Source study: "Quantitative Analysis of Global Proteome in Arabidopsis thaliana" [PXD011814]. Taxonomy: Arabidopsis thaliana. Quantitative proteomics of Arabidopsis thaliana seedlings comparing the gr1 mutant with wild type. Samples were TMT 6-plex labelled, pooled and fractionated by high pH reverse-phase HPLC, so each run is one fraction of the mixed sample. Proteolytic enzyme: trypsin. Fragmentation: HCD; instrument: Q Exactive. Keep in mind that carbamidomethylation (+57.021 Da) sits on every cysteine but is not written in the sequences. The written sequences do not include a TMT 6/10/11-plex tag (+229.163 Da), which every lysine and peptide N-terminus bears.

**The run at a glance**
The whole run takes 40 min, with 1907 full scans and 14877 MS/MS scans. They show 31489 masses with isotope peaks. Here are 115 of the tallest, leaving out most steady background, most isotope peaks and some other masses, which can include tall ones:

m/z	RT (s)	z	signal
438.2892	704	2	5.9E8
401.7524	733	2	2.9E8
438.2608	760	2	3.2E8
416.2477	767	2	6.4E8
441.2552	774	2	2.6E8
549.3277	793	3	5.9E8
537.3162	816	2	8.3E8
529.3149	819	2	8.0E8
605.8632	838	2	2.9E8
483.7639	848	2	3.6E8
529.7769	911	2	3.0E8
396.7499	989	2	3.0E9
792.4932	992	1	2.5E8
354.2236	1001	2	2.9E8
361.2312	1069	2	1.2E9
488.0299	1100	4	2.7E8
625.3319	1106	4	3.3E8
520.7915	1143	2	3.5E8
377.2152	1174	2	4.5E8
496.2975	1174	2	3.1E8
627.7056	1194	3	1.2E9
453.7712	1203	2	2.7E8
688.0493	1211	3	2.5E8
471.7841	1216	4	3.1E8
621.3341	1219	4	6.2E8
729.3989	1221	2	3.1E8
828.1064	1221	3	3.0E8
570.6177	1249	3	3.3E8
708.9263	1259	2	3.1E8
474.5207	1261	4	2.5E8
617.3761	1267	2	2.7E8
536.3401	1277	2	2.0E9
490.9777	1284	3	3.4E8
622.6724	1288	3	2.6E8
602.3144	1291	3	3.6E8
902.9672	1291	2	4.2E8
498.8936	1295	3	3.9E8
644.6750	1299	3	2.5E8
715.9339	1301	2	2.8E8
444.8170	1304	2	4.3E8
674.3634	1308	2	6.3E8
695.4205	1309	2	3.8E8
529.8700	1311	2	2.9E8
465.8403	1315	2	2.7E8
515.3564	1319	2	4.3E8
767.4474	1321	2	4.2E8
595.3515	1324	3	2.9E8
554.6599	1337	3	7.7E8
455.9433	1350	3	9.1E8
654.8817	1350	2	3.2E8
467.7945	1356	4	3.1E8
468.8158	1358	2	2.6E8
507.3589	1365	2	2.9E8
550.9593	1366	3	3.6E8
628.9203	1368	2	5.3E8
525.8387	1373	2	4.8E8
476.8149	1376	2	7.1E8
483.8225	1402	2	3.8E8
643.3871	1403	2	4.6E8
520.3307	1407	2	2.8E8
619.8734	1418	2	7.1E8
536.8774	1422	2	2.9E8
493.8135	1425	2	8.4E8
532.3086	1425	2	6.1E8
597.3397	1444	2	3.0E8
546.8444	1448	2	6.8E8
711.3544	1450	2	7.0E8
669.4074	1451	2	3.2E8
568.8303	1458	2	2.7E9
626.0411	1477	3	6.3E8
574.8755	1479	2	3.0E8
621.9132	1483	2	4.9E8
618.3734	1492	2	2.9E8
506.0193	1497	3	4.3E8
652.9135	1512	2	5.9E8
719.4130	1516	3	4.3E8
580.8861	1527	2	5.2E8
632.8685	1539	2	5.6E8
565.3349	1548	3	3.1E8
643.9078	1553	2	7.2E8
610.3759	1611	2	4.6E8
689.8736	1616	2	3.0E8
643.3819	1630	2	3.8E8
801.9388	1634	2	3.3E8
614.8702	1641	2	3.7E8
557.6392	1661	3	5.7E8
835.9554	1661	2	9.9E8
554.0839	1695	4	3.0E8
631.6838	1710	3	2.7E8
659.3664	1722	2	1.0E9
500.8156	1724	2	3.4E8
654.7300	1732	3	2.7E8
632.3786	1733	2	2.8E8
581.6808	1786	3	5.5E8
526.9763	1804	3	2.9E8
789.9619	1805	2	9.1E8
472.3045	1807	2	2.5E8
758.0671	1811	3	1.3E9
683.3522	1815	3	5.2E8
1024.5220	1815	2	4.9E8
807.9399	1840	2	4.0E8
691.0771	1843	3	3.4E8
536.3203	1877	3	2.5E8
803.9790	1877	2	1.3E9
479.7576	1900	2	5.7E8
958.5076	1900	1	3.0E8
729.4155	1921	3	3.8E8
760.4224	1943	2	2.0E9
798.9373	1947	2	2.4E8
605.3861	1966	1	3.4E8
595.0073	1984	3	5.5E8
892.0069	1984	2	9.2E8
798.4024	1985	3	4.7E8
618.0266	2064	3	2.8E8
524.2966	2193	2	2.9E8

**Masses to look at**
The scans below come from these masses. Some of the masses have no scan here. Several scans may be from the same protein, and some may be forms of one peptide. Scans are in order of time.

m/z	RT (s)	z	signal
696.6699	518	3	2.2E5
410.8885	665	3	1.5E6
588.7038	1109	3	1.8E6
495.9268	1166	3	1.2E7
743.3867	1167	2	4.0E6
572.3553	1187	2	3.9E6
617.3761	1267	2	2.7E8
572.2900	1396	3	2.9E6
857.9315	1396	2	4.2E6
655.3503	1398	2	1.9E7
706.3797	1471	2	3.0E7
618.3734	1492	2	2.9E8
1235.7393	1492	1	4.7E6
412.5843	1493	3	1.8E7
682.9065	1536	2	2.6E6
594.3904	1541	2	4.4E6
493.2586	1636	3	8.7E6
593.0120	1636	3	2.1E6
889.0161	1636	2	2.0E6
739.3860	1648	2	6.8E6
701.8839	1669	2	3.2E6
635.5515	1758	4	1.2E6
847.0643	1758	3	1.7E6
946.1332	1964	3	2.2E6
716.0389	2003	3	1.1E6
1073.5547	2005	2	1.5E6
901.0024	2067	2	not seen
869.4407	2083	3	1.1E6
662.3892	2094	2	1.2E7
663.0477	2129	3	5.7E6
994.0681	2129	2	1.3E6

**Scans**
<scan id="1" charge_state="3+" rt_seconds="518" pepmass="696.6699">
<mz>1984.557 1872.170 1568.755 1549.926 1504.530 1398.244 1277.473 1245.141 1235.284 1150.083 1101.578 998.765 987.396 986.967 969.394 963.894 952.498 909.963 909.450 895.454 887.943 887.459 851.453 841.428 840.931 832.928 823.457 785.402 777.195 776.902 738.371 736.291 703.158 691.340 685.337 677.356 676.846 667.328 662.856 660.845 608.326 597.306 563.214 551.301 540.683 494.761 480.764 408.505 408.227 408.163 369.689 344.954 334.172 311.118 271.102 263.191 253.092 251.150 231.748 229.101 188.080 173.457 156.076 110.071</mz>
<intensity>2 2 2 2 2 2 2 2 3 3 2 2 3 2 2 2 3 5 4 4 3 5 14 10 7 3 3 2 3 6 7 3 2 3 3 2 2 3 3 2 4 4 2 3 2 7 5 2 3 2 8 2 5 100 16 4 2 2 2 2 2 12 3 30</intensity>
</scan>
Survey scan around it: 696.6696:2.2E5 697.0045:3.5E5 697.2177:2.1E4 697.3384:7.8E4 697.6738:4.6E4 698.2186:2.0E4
Putative IDs:
1. NHEGALHLNHAEQHHD, probability 99%
From: Cysteine proteinase inhibitor 6 (CYS6, Q8H0X6)
Matched peaks: imm. H (110.07), y2-H2O (253.09), y2 (271.10), b4++ (334.17), b5++ (369.69), y3 (408.16), b7++ (494.76), b8++ (551.30), b9++ (608.33), b4 (667.33), b10++ (676.85), y6 (736.29), b5 (738.37), b12++ (776.90), a6 (823.46), b13++ (840.93), b13++ 13C (841.43), b6 (851.45), b14++ (909.45), y8-H2O (969.39), y8 (987.40), b8 (1101.58)

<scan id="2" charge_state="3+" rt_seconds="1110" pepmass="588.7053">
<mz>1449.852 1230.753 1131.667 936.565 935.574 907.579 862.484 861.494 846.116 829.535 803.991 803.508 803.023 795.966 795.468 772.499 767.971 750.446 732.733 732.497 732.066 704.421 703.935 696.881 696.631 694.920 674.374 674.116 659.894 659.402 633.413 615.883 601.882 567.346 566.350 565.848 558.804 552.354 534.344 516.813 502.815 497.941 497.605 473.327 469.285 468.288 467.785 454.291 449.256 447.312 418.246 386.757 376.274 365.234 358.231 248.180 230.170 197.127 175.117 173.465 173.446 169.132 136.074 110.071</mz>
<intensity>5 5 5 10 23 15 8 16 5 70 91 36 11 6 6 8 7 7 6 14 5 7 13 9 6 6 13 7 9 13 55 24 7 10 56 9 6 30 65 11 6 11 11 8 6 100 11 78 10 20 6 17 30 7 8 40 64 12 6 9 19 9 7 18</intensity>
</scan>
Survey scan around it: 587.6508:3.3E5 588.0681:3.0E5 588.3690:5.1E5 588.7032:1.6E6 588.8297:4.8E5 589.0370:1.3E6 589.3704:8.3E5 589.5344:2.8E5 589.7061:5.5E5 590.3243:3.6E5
Putative IDs:
1. QKGYPVVSAK, probability 99%
From: Aminopeptidase M1 (APM1, Q8VZH2)
Matched peaks: imm. Y (136.07), internal PV-CO (169.13), internal PV (197.13), whole tag (230.17), b1 (358.23), y1 (376.27), b3++ (386.76), y2 (447.31), b4++ (468.29), b5++ (516.81), y3 (534.34), b6++ (566.35), b7++ (615.88), y4 (633.41), b8++ (659.40), b9++ (694.92), y9++ (703.94), b3 (772.50), y6 (829.54), a4 (907.58), b4 (935.57), b7 (1230.75)

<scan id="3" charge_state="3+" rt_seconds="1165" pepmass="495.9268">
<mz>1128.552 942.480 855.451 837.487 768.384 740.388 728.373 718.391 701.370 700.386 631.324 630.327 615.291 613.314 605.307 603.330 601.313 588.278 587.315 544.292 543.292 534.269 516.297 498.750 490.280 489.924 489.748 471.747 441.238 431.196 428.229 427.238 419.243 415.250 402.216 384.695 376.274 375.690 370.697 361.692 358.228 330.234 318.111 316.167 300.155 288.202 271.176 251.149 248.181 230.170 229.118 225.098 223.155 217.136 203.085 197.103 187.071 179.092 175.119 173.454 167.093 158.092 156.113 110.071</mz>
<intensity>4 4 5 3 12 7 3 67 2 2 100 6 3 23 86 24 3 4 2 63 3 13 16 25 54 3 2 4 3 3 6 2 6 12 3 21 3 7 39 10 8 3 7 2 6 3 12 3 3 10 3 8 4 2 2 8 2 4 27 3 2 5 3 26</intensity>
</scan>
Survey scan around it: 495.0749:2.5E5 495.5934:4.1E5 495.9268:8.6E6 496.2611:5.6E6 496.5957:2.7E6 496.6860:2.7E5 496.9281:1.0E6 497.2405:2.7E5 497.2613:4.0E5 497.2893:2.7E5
Putative IDs:
1. QGESHLDAMLR, probability 99%
From: Aminopeptidase M1 (APM1, Q8VZH2)
Matched peaks: imm. H (110.07), y1-NH3 (158.09), y1 (175.12), internal GE (187.07), internal SH-CO (197.10), internal AM (203.09), internal HL-CO (223.16), internal SH (225.10), internal LD (229.12), whole tag (230.17), internal HL (251.15), y2-NH3 (271.18), y2 (288.20), internal LDA (300.16), internal AML (316.17), internal DAM (318.11), a1 (330.23), b1 (358.23), b5-H2O++ (375.69), b5++ (384.70), y3-NH3 (402.22), b2 (415.25), y3 (419.24), y7++ (428.23), internal LDAM (431.20), b6++ (441.24), y8++ (471.75), b7-H2O++ (489.75), precursor-H2O+++ (489.92), y4 (490.28), b7++ (498.75), a3 (516.30), b8++ (534.27), b3 (544.29), y5-NH3 (588.28), a4 (603.33), y5 (605.31), b4-H2O (613.31), b4 (631.32), y6-H2O (700.39), y6-NH3 (701.37), y6 (718.39), a5 (740.39), b5 (768.38), y7 (855.45), y8 (942.48), y10 (1128.55)

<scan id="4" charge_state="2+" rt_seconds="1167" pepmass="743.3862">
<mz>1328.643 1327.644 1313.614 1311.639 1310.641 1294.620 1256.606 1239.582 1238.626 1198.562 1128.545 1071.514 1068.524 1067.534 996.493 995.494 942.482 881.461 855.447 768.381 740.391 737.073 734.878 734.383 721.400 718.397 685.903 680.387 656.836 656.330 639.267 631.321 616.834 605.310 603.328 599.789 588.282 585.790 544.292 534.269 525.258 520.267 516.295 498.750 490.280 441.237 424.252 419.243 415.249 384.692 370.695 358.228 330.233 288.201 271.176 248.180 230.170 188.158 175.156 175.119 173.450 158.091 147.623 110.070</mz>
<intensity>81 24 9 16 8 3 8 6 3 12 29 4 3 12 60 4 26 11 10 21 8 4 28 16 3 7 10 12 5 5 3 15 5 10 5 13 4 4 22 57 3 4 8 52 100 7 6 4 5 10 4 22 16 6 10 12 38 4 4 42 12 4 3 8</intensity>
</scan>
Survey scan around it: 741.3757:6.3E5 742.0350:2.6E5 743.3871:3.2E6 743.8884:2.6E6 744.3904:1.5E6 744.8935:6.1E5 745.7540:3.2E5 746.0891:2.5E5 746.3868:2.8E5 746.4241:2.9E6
The same neutral mass as scan 3, in a different charge state and at about the same time. The peaks in common include scan 3's y2, y3, y4, y5, y6, y7, y8 and y10.
Putative IDs:
1. QGESHLDAMLR, probability 99%
From: Aminopeptidase M1 (APM1, Q8VZH2)
Matched peaks: imm. H (110.07), y1-NH3 (158.09), y1 (175.12), whole tag (230.17), y2-NH3 (271.18), y2 (288.20), a1 (330.23), b1 (358.23), b5++ (384.69), b2 (415.25), y3 (419.24), b6++ (441.24), y4 (490.28), b7++ (498.75), a3 (516.30), b8-H2O++ (525.26), b8++ (534.27), b3 (544.29), y5-NH3 (588.28), b9++ (599.79), a4 (603.33), y5 (605.31), b4 (631.32), b10++ (656.33), b10++ 13C (656.84), y6 (718.40), precursor-H2O++ (734.38), precursor-NH3++ (734.88), a5 (740.39), b5 (768.38), y7 (855.45), b6 (881.46), y8 (942.48), b7 (996.49), b8 (1067.53), y9 (1071.51), y10 (1128.55), b9 (1198.56), b10-NH3 (1294.62)

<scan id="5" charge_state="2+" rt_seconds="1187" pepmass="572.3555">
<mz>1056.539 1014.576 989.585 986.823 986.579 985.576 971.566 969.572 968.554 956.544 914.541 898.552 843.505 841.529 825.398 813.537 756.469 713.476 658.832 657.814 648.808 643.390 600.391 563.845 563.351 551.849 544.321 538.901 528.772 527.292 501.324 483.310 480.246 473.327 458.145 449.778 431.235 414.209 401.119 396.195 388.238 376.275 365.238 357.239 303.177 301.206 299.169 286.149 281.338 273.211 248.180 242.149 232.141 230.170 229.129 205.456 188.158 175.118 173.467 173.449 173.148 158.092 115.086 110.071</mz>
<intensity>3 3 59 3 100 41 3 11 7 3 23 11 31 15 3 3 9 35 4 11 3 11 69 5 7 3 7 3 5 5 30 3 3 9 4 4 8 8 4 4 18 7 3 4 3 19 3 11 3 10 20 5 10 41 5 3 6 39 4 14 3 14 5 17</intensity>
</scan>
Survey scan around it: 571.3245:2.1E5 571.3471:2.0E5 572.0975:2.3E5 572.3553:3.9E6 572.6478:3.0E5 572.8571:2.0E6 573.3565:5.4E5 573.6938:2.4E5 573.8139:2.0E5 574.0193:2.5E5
Putative IDs:
1. ASIVIQGAR, probability 99%
From: Heparanase-like protein 1 (At5g07830, Q9FF10)
Matched peaks: y1-NH3 (158.09), y1 (175.12), y2-NH3 (229.13), whole tag (230.17), internal IQ (242.15), a1 (273.21), y3-NH3 (286.15), internal IQG (299.17), b1 (301.21), y3 (303.18), b2 (388.24), y4-NH3 (414.21), y4 (431.24), a3 (473.33), b3-H2O (483.31), b3 (501.32), y5-NH3 (527.29), y5 (544.32), precursor-H2O++ (563.35), precursor-NH3++ (563.85), b4 (600.39), y6 (643.39), b5 (713.48), y7 (756.47), a6 (813.54), b6 (841.53), y8 (843.51), b7 (898.55)

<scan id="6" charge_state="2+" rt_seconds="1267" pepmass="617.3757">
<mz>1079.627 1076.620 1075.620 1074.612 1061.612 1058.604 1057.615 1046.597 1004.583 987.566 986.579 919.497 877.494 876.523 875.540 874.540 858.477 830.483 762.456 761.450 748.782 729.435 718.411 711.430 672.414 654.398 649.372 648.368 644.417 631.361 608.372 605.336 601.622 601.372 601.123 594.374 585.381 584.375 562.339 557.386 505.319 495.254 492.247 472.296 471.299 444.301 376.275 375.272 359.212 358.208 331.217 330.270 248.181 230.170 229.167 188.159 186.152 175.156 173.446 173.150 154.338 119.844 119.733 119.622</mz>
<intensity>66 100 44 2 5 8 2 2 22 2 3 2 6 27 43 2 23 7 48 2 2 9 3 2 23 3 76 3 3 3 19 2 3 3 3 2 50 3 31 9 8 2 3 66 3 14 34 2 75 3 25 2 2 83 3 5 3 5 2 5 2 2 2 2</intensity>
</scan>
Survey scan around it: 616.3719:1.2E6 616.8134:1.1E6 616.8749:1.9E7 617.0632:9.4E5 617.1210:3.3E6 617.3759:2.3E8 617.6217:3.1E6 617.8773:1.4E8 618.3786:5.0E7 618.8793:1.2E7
Putative IDs:
1. ELLSGEK, probability 80%
2. EILSGEK, probability 20%
Leucine and isoleucine cannot be told apart here.
From: L-ascorbate peroxidase 1, cytosolic (APX1, Q05431) (or a close relative)
Matched peaks under the best match: whole tag (230.17), a1 (331.22), b1 (359.21), y1 (376.28), a2 (444.30), b2 (472.30), y2 (505.32), a3 (557.39), y3 (562.34), b3 (585.38), precursor-H2O++ (608.37), y4-H2O (631.36), a4 (644.42), y4 (649.37), b4-H2O (654.40), b4 (672.41), b5-H2O (711.43), b5 (729.44), y5 (762.46), a6 (830.48), b6 (858.48), y6 (875.54)

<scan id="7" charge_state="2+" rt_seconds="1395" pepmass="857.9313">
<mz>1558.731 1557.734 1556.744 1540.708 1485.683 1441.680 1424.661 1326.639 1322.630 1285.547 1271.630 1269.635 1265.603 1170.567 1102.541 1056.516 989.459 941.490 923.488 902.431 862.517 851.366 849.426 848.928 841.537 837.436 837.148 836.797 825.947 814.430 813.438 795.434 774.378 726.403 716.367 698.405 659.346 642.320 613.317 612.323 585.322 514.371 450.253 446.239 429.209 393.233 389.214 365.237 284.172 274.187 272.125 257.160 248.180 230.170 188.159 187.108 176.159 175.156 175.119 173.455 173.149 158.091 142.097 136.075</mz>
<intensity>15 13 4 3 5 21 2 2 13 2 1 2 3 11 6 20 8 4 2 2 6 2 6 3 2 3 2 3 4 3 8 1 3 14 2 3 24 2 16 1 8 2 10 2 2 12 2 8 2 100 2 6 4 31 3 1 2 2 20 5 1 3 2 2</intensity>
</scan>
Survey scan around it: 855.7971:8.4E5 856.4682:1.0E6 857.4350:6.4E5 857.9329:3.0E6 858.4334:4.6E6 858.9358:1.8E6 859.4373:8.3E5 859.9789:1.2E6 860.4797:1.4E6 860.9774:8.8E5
Putative IDs:
1. YGYLSQDNVGDVR, probability 99%
From: Acyl-coenzyme A oxidase 3, peroxisomal (ACX3, P0CZ23) (or a close relative)
Matched peaks: imm. Y (136.08), y1-NH3 (158.09), y1 (175.12), whole tag (230.17), y2-NH3 (257.16), internal VGD (272.13), y2 (274.19), a1 (365.24), y3 (389.21), b1 (393.23), y4-NH3 (429.21), y4 (446.24), b2 (450.25), a3 (585.32), b3 (613.32), y6-NH3 (642.32), y6 (659.35), a4 (698.41), b4 (726.40), y7 (774.38), b5 (813.44), precursor-H2O++ (848.93), precursor-NH3++ (849.43), y8 (902.43), b6-H2O (923.49), b6 (941.49), y9 (989.46), b7 (1056.52), y10 (1102.54), b8 (1170.57), y11 (1265.60), b9 (1269.64), y12 (1322.63), b10 (1326.64), b11-NH3 (1424.66), b11 (1441.68)

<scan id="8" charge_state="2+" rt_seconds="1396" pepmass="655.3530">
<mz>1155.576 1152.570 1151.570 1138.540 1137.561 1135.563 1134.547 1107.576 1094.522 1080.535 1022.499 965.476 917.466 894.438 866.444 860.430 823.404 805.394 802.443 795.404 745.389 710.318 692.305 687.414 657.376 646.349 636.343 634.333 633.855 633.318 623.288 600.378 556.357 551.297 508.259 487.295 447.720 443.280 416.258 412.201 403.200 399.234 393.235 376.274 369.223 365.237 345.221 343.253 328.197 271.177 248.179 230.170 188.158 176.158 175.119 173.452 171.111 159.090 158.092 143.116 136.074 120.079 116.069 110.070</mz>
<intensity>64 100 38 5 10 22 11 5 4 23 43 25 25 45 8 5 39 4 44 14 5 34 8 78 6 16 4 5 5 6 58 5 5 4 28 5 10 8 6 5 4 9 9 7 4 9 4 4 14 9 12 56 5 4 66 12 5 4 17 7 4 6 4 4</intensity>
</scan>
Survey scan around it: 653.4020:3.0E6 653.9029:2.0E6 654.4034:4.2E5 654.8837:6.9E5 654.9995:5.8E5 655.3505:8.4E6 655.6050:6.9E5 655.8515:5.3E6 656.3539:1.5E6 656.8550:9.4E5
Putative IDs:
1. YDDSLAAGLR, probability 99%
From: Aminopeptidase M1 (APM1, Q8VZH2)
Matched peaks: imm. Y (136.07), internal GL-CO (143.12), y1-NH3 (158.09), internal GL (171.11), y1 (175.12), whole tag (230.17), y2-NH3 (271.18), y3-NH3 (328.20), y3 (345.22), a1 (365.24), b1 (393.24), y4-NH3 (399.23), y4 (416.26), y5 (487.30), b2 (508.26), y6 (600.38), b3 (623.29), precursor-H2O++ (646.35), y7 (687.41), b4-H2O (692.31), b4 (710.32), a5 (795.40), y8 (802.44), b5-H2O (805.39), b5 (823.40), a6 (866.44), b6 (894.44), y9 (917.47), b7 (965.48), b8 (1022.50)

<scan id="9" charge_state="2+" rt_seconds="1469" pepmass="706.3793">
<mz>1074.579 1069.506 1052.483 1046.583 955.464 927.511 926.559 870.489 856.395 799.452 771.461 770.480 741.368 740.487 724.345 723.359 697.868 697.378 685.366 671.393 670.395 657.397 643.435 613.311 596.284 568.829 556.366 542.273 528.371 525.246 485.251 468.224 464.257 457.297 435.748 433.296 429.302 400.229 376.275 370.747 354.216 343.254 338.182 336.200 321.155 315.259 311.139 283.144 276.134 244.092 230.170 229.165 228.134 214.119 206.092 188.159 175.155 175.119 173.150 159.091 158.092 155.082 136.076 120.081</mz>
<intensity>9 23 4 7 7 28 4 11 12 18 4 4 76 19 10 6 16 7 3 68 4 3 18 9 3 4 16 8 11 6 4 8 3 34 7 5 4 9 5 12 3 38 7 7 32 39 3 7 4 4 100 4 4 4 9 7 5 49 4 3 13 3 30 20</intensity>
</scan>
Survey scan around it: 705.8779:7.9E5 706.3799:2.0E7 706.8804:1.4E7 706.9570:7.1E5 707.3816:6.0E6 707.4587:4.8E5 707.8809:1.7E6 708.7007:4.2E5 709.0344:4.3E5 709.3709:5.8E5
Putative IDs:
1. INVDQAGFYR, probability 99%
From: Aminopeptidase M1 (APM1, Q8VZH2)
Matched peaks: imm. F (120.08), imm. Y (136.08), y1-NH3 (158.09), y1 (175.12), internal NV (214.12), whole tag (230.17), internal DQ (244.09), internal AGF (276.13), internal FY-CO (283.14), internal FY (311.14), a1 (315.26), y2-NH3 (321.16), y2 (338.18), b1 (343.25), a2 (429.30), b2 (457.30), y3-NH3 (468.22), y3 (485.25), y4-NH3 (525.25), a3 (528.37), y4 (542.27), b3 (556.37), y5-NH3 (596.28), y5 (613.31), b4 (671.39), precursor-H2O++ (697.38), precursor-NH3++ (697.87), y6-NH3 (724.35), y6 (741.37), a5 (771.46), b5 (799.45), y7 (856.40), b6 (870.49), b7 (927.51), y8 (955.46), a8 (1046.58), y9-NH3 (1052.48), y9 (1069.51), b8 (1074.58)

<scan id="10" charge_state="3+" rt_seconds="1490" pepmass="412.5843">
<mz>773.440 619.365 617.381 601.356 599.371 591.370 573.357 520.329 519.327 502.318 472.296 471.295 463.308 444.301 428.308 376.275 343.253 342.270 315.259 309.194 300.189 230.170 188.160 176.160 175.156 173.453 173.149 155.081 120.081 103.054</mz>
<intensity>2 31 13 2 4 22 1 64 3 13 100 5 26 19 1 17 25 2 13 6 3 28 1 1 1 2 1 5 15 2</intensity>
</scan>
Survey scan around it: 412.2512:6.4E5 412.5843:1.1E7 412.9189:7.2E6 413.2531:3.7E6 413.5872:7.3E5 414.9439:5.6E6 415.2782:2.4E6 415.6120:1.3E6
Putative IDs:
1. IEFPGSK, probability 95%
From: Plasma membrane-associated cation-binding protein 1 (PCAP1, Q96262)
Matched peaks: imm. F (120.08), internal PG (155.08), whole tag (230.17), y4-H2O++ (300.19), y4++ (309.19), a1 (315.26), b1 (343.25), y1 (376.28), a2 (444.30), y2 (463.31), b2 (472.30), y3-H2O (502.32), y3 (520.33), a3 (591.37), y4-H2O (599.37), b3-H2O (601.36), y4 (617.38), b3 (619.37), b5 (773.44)

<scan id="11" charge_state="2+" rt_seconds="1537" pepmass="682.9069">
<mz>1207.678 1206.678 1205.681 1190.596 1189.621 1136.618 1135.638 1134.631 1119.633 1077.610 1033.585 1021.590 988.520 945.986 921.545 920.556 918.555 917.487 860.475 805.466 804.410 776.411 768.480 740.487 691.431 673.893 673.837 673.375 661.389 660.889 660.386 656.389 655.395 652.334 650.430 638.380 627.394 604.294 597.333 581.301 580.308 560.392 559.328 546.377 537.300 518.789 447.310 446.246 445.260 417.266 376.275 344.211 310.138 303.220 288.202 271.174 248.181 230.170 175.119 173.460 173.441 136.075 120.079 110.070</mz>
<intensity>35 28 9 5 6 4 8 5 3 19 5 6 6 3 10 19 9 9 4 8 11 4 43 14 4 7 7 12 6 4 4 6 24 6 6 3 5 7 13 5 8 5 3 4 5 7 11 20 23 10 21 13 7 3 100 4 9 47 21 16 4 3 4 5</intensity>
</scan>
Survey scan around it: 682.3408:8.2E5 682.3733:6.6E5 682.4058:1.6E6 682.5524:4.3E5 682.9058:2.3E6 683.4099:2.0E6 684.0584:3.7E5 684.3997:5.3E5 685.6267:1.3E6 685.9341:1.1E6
Putative IDs:
1. NTPLLPPDIR, probability 99%
From: Aminopeptidase M1 (APM1, Q8VZH2)
Matched peaks: y1 (175.12), whole tag (230.17), y2-NH3 (271.17), y2 (288.20), internal PPD (310.14), b1 (344.21), a2 (417.27), b2 (445.26), y5-NH3 (580.31), y5 (597.33), b4 (655.40), a5 (740.49), b5 (768.48), y8 (920.56), b8 (1077.61)
Probably co-isolated: TDLNMLAK [z=2] - y1 (376.28), b2 (446.25), y2 (447.31), b3 (559.33), y3 (560.39), y4 (691.43), b5 (804.41), b6 (917.49), y6 (918.56), y7 (1033.59)

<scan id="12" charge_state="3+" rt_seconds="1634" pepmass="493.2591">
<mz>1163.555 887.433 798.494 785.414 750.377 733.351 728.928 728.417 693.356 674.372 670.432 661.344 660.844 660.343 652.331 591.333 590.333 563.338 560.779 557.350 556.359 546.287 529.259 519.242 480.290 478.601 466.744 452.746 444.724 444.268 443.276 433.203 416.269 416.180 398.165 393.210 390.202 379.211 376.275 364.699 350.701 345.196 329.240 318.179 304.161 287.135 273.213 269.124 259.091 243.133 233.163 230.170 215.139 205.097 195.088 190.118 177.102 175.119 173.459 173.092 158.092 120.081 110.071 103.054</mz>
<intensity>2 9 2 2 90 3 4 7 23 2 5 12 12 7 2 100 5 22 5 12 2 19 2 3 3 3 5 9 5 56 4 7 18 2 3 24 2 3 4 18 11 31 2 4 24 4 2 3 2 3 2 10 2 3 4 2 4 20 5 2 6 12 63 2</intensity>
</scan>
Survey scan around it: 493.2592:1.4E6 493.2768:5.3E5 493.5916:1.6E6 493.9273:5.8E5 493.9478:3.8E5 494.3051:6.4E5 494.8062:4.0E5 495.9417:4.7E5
Putative IDs:
1. DVFHGFLEER, probability 99%
From: Uncharacterized protein AT4g32610 (F4D11.190, O65538)
Matched peaks: imm. H (110.07), imm. F (120.08), y1-NH3 (158.09), y1 (175.12), internal GF-CO (177.10), internal HG (195.09), internal GF (205.10), internal LE-CO (215.14), whole tag (230.17), internal LE (243.13), internal EE (259.09), y2-NH3 (287.14), y2 (304.16), internal GFL (318.18), b1 (345.20), b4++ (364.70), internal FLE (390.20), b5++ (393.21), y3-NH3 (416.18), a2 (416.27), y3 (433.20), b2 (444.27), b6++ (466.74), internal FLEE (519.24), y4-NH3 (529.26), y4 (546.29), a3 (563.34), b3 (591.33), b9++ (652.33), y5 (693.36), y6-NH3 (733.35), y6 (750.38), b5 (785.41), y7 (887.43)

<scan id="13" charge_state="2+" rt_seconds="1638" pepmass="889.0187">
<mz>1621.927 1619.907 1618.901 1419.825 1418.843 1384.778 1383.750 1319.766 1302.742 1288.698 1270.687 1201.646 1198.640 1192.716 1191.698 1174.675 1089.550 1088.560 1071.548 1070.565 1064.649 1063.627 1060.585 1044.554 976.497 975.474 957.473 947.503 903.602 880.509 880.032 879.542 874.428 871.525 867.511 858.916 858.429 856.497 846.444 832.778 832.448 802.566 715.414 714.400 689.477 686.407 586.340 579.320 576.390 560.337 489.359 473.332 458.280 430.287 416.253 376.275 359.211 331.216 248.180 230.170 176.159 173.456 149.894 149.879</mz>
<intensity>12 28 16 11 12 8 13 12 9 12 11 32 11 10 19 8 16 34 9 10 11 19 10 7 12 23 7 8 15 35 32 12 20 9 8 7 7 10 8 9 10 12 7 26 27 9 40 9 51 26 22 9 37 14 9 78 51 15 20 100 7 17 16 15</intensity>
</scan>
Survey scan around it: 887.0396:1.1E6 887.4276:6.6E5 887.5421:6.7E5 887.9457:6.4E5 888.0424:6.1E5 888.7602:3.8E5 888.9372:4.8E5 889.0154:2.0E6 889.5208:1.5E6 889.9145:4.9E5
Putative IDs:
1. EVQQCTLLSIK, probability 99%
From: Biotin synthase, mitochondrial (BIO2, P54967)
Matched peaks: whole tag (230.17), a1 (331.22), b1 (359.21), y1 (376.28), a2 (430.29), b2 (458.28), y2 (489.36), y3 (576.39), b3 (586.34), a4 (686.41), y4 (689.48), b4 (714.40), y5 (802.57), b5 (874.43), precursor-NH3++ (880.51), y6 (903.60), b6-H2O (957.47), b6 (975.47), y7 (1063.63), b7-H2O (1070.57), b7-NH3 (1071.55), b7 (1088.56), y8-NH3 (1174.68), y8 (1191.70), b8 (1201.65), y9-NH3 (1302.74), y9 (1319.77), b10-H2O (1383.75), y10 (1418.84)

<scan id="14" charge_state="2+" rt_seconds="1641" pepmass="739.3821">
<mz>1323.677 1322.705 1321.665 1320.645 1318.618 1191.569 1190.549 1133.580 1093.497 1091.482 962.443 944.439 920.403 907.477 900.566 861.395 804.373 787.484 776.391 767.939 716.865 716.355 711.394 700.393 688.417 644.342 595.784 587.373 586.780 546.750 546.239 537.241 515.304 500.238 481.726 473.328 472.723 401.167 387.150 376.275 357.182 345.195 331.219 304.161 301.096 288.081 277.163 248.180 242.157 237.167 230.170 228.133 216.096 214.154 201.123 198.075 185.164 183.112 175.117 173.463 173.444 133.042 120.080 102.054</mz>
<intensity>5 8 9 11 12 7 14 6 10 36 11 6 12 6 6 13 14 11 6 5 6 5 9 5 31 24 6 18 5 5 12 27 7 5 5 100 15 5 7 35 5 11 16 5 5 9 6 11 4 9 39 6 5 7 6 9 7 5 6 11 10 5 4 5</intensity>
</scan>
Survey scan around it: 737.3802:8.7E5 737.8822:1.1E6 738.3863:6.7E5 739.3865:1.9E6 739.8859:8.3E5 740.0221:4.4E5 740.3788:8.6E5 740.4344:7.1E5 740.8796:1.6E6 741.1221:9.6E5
Same neutral mass as scan 12, at another charge and at about the same time. Recurring here: that scan's b1, y1 and y2.
Putative IDs:
1. DVFHGFLEER, probability 85%
From: Uncharacterized protein AT4g32610 (F4D11.190, O65538)
Matched peaks: imm. E (102.05), imm. F (120.08), y1 (175.12), whole tag (230.17), y2 (304.16), b1 (345.20), y9 (1133.58)

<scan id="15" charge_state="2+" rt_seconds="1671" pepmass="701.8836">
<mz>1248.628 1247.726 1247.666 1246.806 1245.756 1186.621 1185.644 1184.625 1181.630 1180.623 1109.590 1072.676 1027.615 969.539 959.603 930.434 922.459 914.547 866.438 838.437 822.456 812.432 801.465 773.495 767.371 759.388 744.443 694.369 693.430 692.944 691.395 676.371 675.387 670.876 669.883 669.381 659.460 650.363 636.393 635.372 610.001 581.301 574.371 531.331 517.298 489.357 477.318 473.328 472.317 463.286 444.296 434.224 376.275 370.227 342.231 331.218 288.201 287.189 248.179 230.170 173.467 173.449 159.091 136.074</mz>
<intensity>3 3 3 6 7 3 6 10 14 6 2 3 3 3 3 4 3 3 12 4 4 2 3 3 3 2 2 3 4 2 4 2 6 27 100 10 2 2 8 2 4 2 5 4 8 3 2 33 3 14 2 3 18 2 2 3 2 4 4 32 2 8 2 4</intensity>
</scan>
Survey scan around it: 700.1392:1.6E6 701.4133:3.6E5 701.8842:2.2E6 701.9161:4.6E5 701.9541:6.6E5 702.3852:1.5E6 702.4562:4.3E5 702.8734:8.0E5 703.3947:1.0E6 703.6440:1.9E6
Putative IDs:
1. GM(+15.99)FWYPK, probability 99%
From: GCN5-related N-acetyltransferase 2, chloroplastic (NSI, Q7X9V3)
Matched peaks: imm. Y (136.07), imm. W (159.09), whole tag (230.17), b1 (287.19), b2-CH4SO (370.23), y1 (376.28), b2 (434.22), y2 (473.33), b3-CH4SO (517.30), b3 (581.30), y3 (636.39), precursor-CH4SO++ (669.88), b4 (767.37), y4 (822.46), b5-CH4SO (866.44), b5 (930.43), y5 (969.54)
Probably co-isolated: TLSVNGILK [z=2] - y2 (489.36), b3 (531.33), y4 (659.46), b5 (744.44), b6 (801.47), b7 (914.55), y7 (959.60)

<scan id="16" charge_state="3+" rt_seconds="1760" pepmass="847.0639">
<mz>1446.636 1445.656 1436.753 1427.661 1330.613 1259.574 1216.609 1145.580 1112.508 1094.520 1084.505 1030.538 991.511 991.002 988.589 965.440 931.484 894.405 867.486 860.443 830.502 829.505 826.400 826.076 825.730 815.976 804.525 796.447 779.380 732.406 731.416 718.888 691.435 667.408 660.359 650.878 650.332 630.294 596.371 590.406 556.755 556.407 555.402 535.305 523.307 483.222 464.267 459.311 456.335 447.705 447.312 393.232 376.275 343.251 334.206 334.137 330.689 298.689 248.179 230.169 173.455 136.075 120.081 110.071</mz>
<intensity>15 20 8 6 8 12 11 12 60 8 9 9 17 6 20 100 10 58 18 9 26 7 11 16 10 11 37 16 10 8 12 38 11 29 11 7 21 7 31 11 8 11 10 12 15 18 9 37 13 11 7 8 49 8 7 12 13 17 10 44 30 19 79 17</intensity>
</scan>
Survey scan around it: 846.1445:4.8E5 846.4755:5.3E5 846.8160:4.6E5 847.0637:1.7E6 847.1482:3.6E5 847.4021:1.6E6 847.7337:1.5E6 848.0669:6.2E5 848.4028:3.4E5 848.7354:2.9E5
Putative IDs:
1. YAADEDAFFADYAEAHM(+15.99)K, probability 99%
From: L-ascorbate peroxidase 1, cytosolic (APX1, Q05431)
Matched peaks: imm. H (110.07), imm. F (120.08), imm. Y (136.08), whole tag (230.17), y3-CH4SO++ (298.69), y3++ (330.69), internal DAF (334.14), y1 (376.28), b1 (393.23), y2-CH4SO (459.31), b2 (464.27), y2 (523.31), b3 (535.31), y3-CH4SO (596.37), b4 (650.33), y3 (660.36), y4-CH4SO (667.41), y4 (731.42), b5 (779.38), y5-CH4SO (796.45), precursor-CH4SO+++ (825.73), y5 (860.44), y6-CH4SO (867.49), b6 (894.41), y6 (931.48), b7 (965.44), a8 (1084.51), b8-H2O (1094.52), b8 (1112.51), y8-CH4SO (1145.58), y9-CH4SO (1216.61), b9 (1259.57), b10 (1330.61), y10 (1427.66), b11 (1445.66)

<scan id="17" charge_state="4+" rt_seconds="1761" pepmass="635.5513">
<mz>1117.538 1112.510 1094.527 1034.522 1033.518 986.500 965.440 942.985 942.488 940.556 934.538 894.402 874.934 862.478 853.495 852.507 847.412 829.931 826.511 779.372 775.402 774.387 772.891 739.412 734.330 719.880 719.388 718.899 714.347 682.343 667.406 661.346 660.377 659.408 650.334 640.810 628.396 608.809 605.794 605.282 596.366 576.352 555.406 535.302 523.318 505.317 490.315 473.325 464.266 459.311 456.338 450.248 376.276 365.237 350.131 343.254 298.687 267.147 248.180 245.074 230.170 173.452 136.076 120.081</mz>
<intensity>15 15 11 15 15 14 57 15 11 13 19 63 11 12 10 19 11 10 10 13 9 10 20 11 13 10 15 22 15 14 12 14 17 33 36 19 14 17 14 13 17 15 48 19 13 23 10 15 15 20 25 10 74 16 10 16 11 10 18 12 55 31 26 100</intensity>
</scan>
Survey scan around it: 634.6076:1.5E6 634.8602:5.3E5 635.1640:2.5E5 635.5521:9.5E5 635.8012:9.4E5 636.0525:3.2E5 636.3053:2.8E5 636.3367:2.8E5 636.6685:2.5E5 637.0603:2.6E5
Same neutral mass as scan 16, at another charge and at about the same time. The peaks in common include scan 16's b3, b4, b5, b6, b7, b8, y1 and y2.
Putative IDs:
1. YAADEDAFFADYAEAHM(+15.99)K, probability 99%
From: L-ascorbate peroxidase 1, cytosolic (APX1, Q05431)
Matched peaks: imm. F (120.08), imm. Y (136.08), whole tag (230.17), a1 (365.24), y1 (376.28), y2-CH4SO (459.31), b2 (464.27), y2 (523.32), b3 (535.30), y8++ (605.28), y9-CH4SO++ (608.81), y9++ (640.81), b4 (650.33), y3 (660.38), y4-CH4SO (667.41), y10-CH4SO++ (682.34), y10++ (714.35), b5 (779.37), b6 (894.40), b7 (965.44), b8 (1112.51)

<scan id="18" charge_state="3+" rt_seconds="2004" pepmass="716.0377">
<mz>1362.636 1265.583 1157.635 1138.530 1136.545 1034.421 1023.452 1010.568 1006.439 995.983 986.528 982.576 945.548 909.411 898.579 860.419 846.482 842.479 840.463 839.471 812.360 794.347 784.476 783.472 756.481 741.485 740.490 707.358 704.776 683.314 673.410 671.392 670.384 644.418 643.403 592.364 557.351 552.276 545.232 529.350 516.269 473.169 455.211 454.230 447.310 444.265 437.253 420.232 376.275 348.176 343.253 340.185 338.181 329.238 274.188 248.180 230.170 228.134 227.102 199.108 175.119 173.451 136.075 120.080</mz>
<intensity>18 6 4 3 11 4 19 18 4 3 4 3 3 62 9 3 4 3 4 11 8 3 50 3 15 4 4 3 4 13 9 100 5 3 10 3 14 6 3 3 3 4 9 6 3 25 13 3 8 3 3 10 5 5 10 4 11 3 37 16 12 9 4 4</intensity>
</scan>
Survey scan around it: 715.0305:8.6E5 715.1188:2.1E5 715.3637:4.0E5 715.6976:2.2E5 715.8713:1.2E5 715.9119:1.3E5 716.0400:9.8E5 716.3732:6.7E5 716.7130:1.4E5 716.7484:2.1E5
Putative IDs:
1. VDINIPELNPEMDVYR, probability 99%
From: Adenylate kinase 5, chloroplastic (At5g35170, Q8VYL1)
Matched peaks: imm. Y (136.08), y1 (175.12), internal PE-CO (199.11), internal PE (227.10), internal IN (228.13), whole tag (230.17), b1 (329.24), y2 (338.18), internal IPE (340.19), y3 (437.25), b2 (444.27), internal NIPE (454.23), y7++ (455.21), internal PEMD (473.17), a3 (529.35), y4 (552.28), b3 (557.35), b4 (671.39), y5 (683.31), a5 (756.48), b5 (784.48), y6-H2O (794.35), y6 (812.36), y7 (909.41), a7 (982.58), y8-NH3 (1006.44), b7 (1010.57), y8 (1023.45), y9 (1136.55), y10 (1265.58), y11 (1362.64)

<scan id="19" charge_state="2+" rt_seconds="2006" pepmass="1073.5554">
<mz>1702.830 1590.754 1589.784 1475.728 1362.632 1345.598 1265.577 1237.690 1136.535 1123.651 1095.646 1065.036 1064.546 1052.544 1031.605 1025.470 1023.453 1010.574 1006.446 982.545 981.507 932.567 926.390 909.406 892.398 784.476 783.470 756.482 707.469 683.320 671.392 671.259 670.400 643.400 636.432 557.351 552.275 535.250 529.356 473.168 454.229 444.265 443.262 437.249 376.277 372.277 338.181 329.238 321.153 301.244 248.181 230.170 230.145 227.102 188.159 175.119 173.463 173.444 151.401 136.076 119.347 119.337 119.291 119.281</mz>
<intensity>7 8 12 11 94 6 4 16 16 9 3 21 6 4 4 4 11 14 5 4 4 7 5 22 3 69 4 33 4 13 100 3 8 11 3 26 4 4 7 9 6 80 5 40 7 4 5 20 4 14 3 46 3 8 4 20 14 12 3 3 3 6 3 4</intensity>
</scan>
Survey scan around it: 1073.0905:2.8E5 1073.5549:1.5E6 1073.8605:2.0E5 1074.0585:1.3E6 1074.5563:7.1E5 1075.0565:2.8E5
The same neutral mass as scan 18, at another charge and at about the same time. Recurring here: scan 18's y3, y4, y5, y7, y8, y9, y10 and y11.
Putative IDs:
1. VDINIPELNPEMDVYR, probability 99%
From: Adenylate kinase 5, chloroplastic (At5g35170, Q8VYL1)
Matched peaks: imm. Y (136.08), y1 (175.12), internal PE (227.10), whole tag (230.17), a1 (301.24), y2-NH3 (321.15), b1 (329.24), y2 (338.18), y3 (437.25), b2 (444.27), internal NIPE (454.23), internal PEMD (473.17), a3 (529.36), y4-NH3 (535.25), y4 (552.28), b3 (557.35), a4 (643.40), b4 (671.39), y5 (683.32), a5 (756.48), b5 (784.48), y7 (909.41), b7 (1010.57), y8 (1023.45), precursor-H2O++ (1064.55), precursor-NH3++ (1065.04), b8 (1123.65), y9 (1136.54), b9 (1237.69), y10 (1265.58), y11-NH3 (1345.60), y11 (1362.63), y12 (1475.73), y14 (1702.83)

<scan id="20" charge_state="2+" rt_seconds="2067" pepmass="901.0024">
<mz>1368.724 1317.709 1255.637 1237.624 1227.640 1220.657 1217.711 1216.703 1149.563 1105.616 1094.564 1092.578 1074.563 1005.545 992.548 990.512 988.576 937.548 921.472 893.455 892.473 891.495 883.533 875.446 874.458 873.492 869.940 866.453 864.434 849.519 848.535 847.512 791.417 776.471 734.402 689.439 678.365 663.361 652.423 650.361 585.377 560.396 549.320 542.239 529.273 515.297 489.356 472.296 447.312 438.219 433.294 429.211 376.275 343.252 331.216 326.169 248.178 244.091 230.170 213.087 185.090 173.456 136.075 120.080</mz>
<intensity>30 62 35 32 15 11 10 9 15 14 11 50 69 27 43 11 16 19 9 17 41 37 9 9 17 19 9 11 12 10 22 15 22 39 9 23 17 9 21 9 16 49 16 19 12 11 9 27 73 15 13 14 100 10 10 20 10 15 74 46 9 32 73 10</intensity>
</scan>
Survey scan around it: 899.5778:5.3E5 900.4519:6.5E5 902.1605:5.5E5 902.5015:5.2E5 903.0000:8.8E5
Putative IDs:
1. TFAEWGIDYLK, probability 99%
From: Alpha-galactosidase 1 (AGAL1, Q9FT97)
Matched peaks: imm. F (120.08), imm. Y (136.08), whole tag (230.17), b1 (331.22), y1 (376.28), y2 (489.36), b3 (549.32), y3 (652.42), b4 (678.37), b5 (864.43), precursor-NH3++ (892.47), b6 (921.47), y6 (937.55), y7-H2O (1105.62), b8 (1149.56)

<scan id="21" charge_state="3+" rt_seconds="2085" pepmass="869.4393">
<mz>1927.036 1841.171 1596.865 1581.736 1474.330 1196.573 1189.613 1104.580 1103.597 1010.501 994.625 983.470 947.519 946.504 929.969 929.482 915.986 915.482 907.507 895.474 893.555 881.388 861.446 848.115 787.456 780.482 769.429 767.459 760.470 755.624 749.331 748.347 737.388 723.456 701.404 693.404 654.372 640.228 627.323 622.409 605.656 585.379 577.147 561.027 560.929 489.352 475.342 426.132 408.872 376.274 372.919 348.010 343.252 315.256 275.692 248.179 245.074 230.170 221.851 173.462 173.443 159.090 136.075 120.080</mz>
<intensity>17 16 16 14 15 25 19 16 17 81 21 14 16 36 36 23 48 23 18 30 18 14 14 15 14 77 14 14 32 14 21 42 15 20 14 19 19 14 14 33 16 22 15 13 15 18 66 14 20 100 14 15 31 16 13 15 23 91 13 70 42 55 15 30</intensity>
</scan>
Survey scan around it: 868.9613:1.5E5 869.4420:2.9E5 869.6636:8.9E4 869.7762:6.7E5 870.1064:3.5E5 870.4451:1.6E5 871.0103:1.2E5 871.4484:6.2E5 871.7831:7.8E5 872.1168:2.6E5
Putative IDs:
1. ILEYM(+15.99)DWGDDETLGTFVK, probability 99%
From: Adenylate kinase 5, chloroplastic (At5g35170, Q8VYL1)
Matched peaks: imm. F (120.08), imm. Y (136.08), imm. W (159.09), whole tag (230.17), a1 (315.26), b1 (343.25), y1 (376.27), internal YM(+15.99)D (426.13), y2 (475.34), b3 (585.38), y3 (622.41), y4 (723.46), y5 (780.48), y6 (893.56), b5 (895.47), b6-CH4SO (946.50), b6 (1010.50), b7 (1196.57)

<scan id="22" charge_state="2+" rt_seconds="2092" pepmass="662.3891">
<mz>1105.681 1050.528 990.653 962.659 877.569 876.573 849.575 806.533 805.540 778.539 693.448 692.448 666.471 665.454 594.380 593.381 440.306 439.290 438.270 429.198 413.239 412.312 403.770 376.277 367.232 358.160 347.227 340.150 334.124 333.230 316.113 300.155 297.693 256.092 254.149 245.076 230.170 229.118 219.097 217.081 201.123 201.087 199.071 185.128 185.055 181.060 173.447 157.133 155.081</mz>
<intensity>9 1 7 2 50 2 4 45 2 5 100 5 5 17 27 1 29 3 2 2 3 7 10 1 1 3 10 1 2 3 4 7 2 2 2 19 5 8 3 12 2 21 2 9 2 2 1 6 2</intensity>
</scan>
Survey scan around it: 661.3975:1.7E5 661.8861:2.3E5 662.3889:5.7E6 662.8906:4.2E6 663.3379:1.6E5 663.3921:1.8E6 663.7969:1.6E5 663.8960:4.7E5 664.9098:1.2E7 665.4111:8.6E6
Putative IDs:
1. PLPGVLALDEA, probability 99%
From: Phosphoglycerate kinase 3, cytosolic (PGK3, Q9SAJ4)
Matched peaks: internal PG (155.08), internal LA-CO (157.13), internal LA (185.13), y2-H2O (201.09), internal LD-CO (201.12), internal DE-CO (217.08), y2 (219.10), internal LD (229.12), whole tag (230.17), internal DE (245.08), internal PGV (254.15), internal ALD (300.16), y3-H2O (316.11), y3 (334.12), internal LDE-H2O (340.15), internal LDE (358.16), internal LPGV (367.23), a2 (412.31), internal LALD (413.24), y4-H2O (429.20), internal PGVLA (438.27), b2 (440.31), b4 (594.38), a5 (665.45), b5 (693.45), a6 (778.54), b6 (806.53), a7 (849.58), b7 (877.57), a8 (962.66), b8 (990.65), b9 (1105.68)

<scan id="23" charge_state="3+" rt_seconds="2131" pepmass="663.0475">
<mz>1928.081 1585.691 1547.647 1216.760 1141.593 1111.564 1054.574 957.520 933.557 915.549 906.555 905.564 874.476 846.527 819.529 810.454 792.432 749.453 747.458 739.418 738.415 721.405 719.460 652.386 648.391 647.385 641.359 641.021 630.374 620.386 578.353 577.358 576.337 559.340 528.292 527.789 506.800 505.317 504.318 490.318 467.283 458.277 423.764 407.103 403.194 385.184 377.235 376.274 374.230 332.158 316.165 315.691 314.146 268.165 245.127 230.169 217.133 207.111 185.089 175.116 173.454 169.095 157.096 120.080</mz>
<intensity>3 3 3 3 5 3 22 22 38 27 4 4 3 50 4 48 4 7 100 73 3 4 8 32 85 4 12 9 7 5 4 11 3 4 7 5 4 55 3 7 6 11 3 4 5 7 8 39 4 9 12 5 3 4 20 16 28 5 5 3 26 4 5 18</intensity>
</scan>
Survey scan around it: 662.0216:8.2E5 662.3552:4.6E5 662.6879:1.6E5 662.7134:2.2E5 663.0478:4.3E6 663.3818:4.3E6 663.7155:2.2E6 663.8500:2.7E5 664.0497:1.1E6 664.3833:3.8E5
Putative IDs:
1. FISAVVSPFASFEK, probability 99%
From: Aminopeptidase M1 (APM1, Q8VZH2)
Matched peaks: imm. F (120.08), internal PF-CO (217.13), whole tag (230.17), internal PF (245.13), internal PFA (316.17), internal SPF (332.16), y1 (376.27), b1 (377.24), internal SPFA (403.19), b2 (490.32), y2 (505.32), y7++ (527.79), b3-H2O (559.34), b3 (577.36), b4-H2O (630.37), b4 (648.39), y3 (652.39), a5 (719.46), y4-H2O (721.41), y4 (739.42), b5 (747.46), y5 (810.45), b6 (846.53), a7 (905.56), b7-H2O (915.55), b7 (933.56), y6 (957.52), y7 (1054.57), y8 (1141.59)

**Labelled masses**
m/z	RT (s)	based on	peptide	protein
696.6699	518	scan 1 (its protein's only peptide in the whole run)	NHEGALHLNHAEQHHD	CYS6 (rests on one peptide)
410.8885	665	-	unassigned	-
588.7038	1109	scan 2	QKGYPVVSAK	APM1
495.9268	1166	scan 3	QGESHLDAMLR	APM1
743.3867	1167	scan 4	QGESHLDAMLR	APM1
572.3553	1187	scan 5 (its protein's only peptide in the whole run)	ASIVIQGAR	At5g07830 (rests on one peptide)
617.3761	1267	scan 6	ELLSGEK (I or L uncertain)	APX1 (or a close relative)
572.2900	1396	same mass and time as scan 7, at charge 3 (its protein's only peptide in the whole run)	YGYLSQDNVGDVR	ACX3 (or a close relative) (rests on one peptide)
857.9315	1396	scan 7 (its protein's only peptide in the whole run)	YGYLSQDNVGDVR	ACX3 (or a close relative) (rests on one peptide)
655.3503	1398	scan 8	YDDSLAAGLR	APM1
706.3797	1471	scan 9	INVDQAGFYR	APM1
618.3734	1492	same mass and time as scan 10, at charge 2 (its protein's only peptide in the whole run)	IEFPGSK	PCAP1 (rests on one peptide)
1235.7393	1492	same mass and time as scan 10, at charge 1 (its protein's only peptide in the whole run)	IEFPGSK	PCAP1 (rests on one peptide)
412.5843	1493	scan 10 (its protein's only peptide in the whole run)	IEFPGSK	PCAP1 (rests on one peptide)
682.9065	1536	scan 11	NTPLLPPDIR	APM1
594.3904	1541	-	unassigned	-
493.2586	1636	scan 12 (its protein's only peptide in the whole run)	DVFHGFLEER	F4D11.190 (rests on one peptide)
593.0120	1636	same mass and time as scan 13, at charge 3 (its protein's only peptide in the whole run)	EVQQCTLLSIK	BIO2 (rests on one peptide)
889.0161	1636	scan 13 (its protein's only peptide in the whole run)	EVQQCTLLSIK	BIO2 (rests on one peptide)
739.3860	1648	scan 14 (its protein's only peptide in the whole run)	DVFHGFLEER	F4D11.190 (rests on one peptide)
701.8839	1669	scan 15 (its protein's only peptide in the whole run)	GM(+15.99)FWYPK	NSI (rests on one peptide)
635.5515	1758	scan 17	YAADEDAFFADYAEAHM(+15.99)K	APX1
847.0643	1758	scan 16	YAADEDAFFADYAEAHM(+15.99)K	APX1
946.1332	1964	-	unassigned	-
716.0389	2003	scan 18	VDINIPELNPEMDVYR	At5g35170
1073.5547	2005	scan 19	VDINIPELNPEMDVYR	At5g35170
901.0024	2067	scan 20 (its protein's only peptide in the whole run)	TFAEWGIDYLK	AGAL1 (rests on one peptide)
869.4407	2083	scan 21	ILEYM(+15.99)DWGDDETLGTFVK	At5g35170
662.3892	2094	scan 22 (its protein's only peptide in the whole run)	PLPGVLALDEA	PGK3 (rests on one peptide)
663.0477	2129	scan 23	FISAVVSPFASFEK	APM1
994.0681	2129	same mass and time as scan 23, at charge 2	FISAVVSPFASFEK	APM1

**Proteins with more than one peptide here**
- Scans 2, 3, 4, 8, 9, 11 and 23: 6 peptides of Aminopeptidase M1 (APM1, Q8VZH2). These scans cover residues 454-463, 539-548, 551-560, 656-666, 697-706 and 813-826 of its 879 residues.
- Scans 6, 16 and 17: 2 peptides of L-ascorbate peroxidase 1, cytosolic (APX1, Q05431). These scans cover residues 193-199 and 224-241 of its 250 residues. 1 of the peptides could also come from a close relative.
- Scans 18, 19 and 21: 2 peptides of Adenylate kinase 5, chloroplastic (At5g35170, Q8VYL1). These scans cover residues 344-359 and 407-424 of its 588 residues.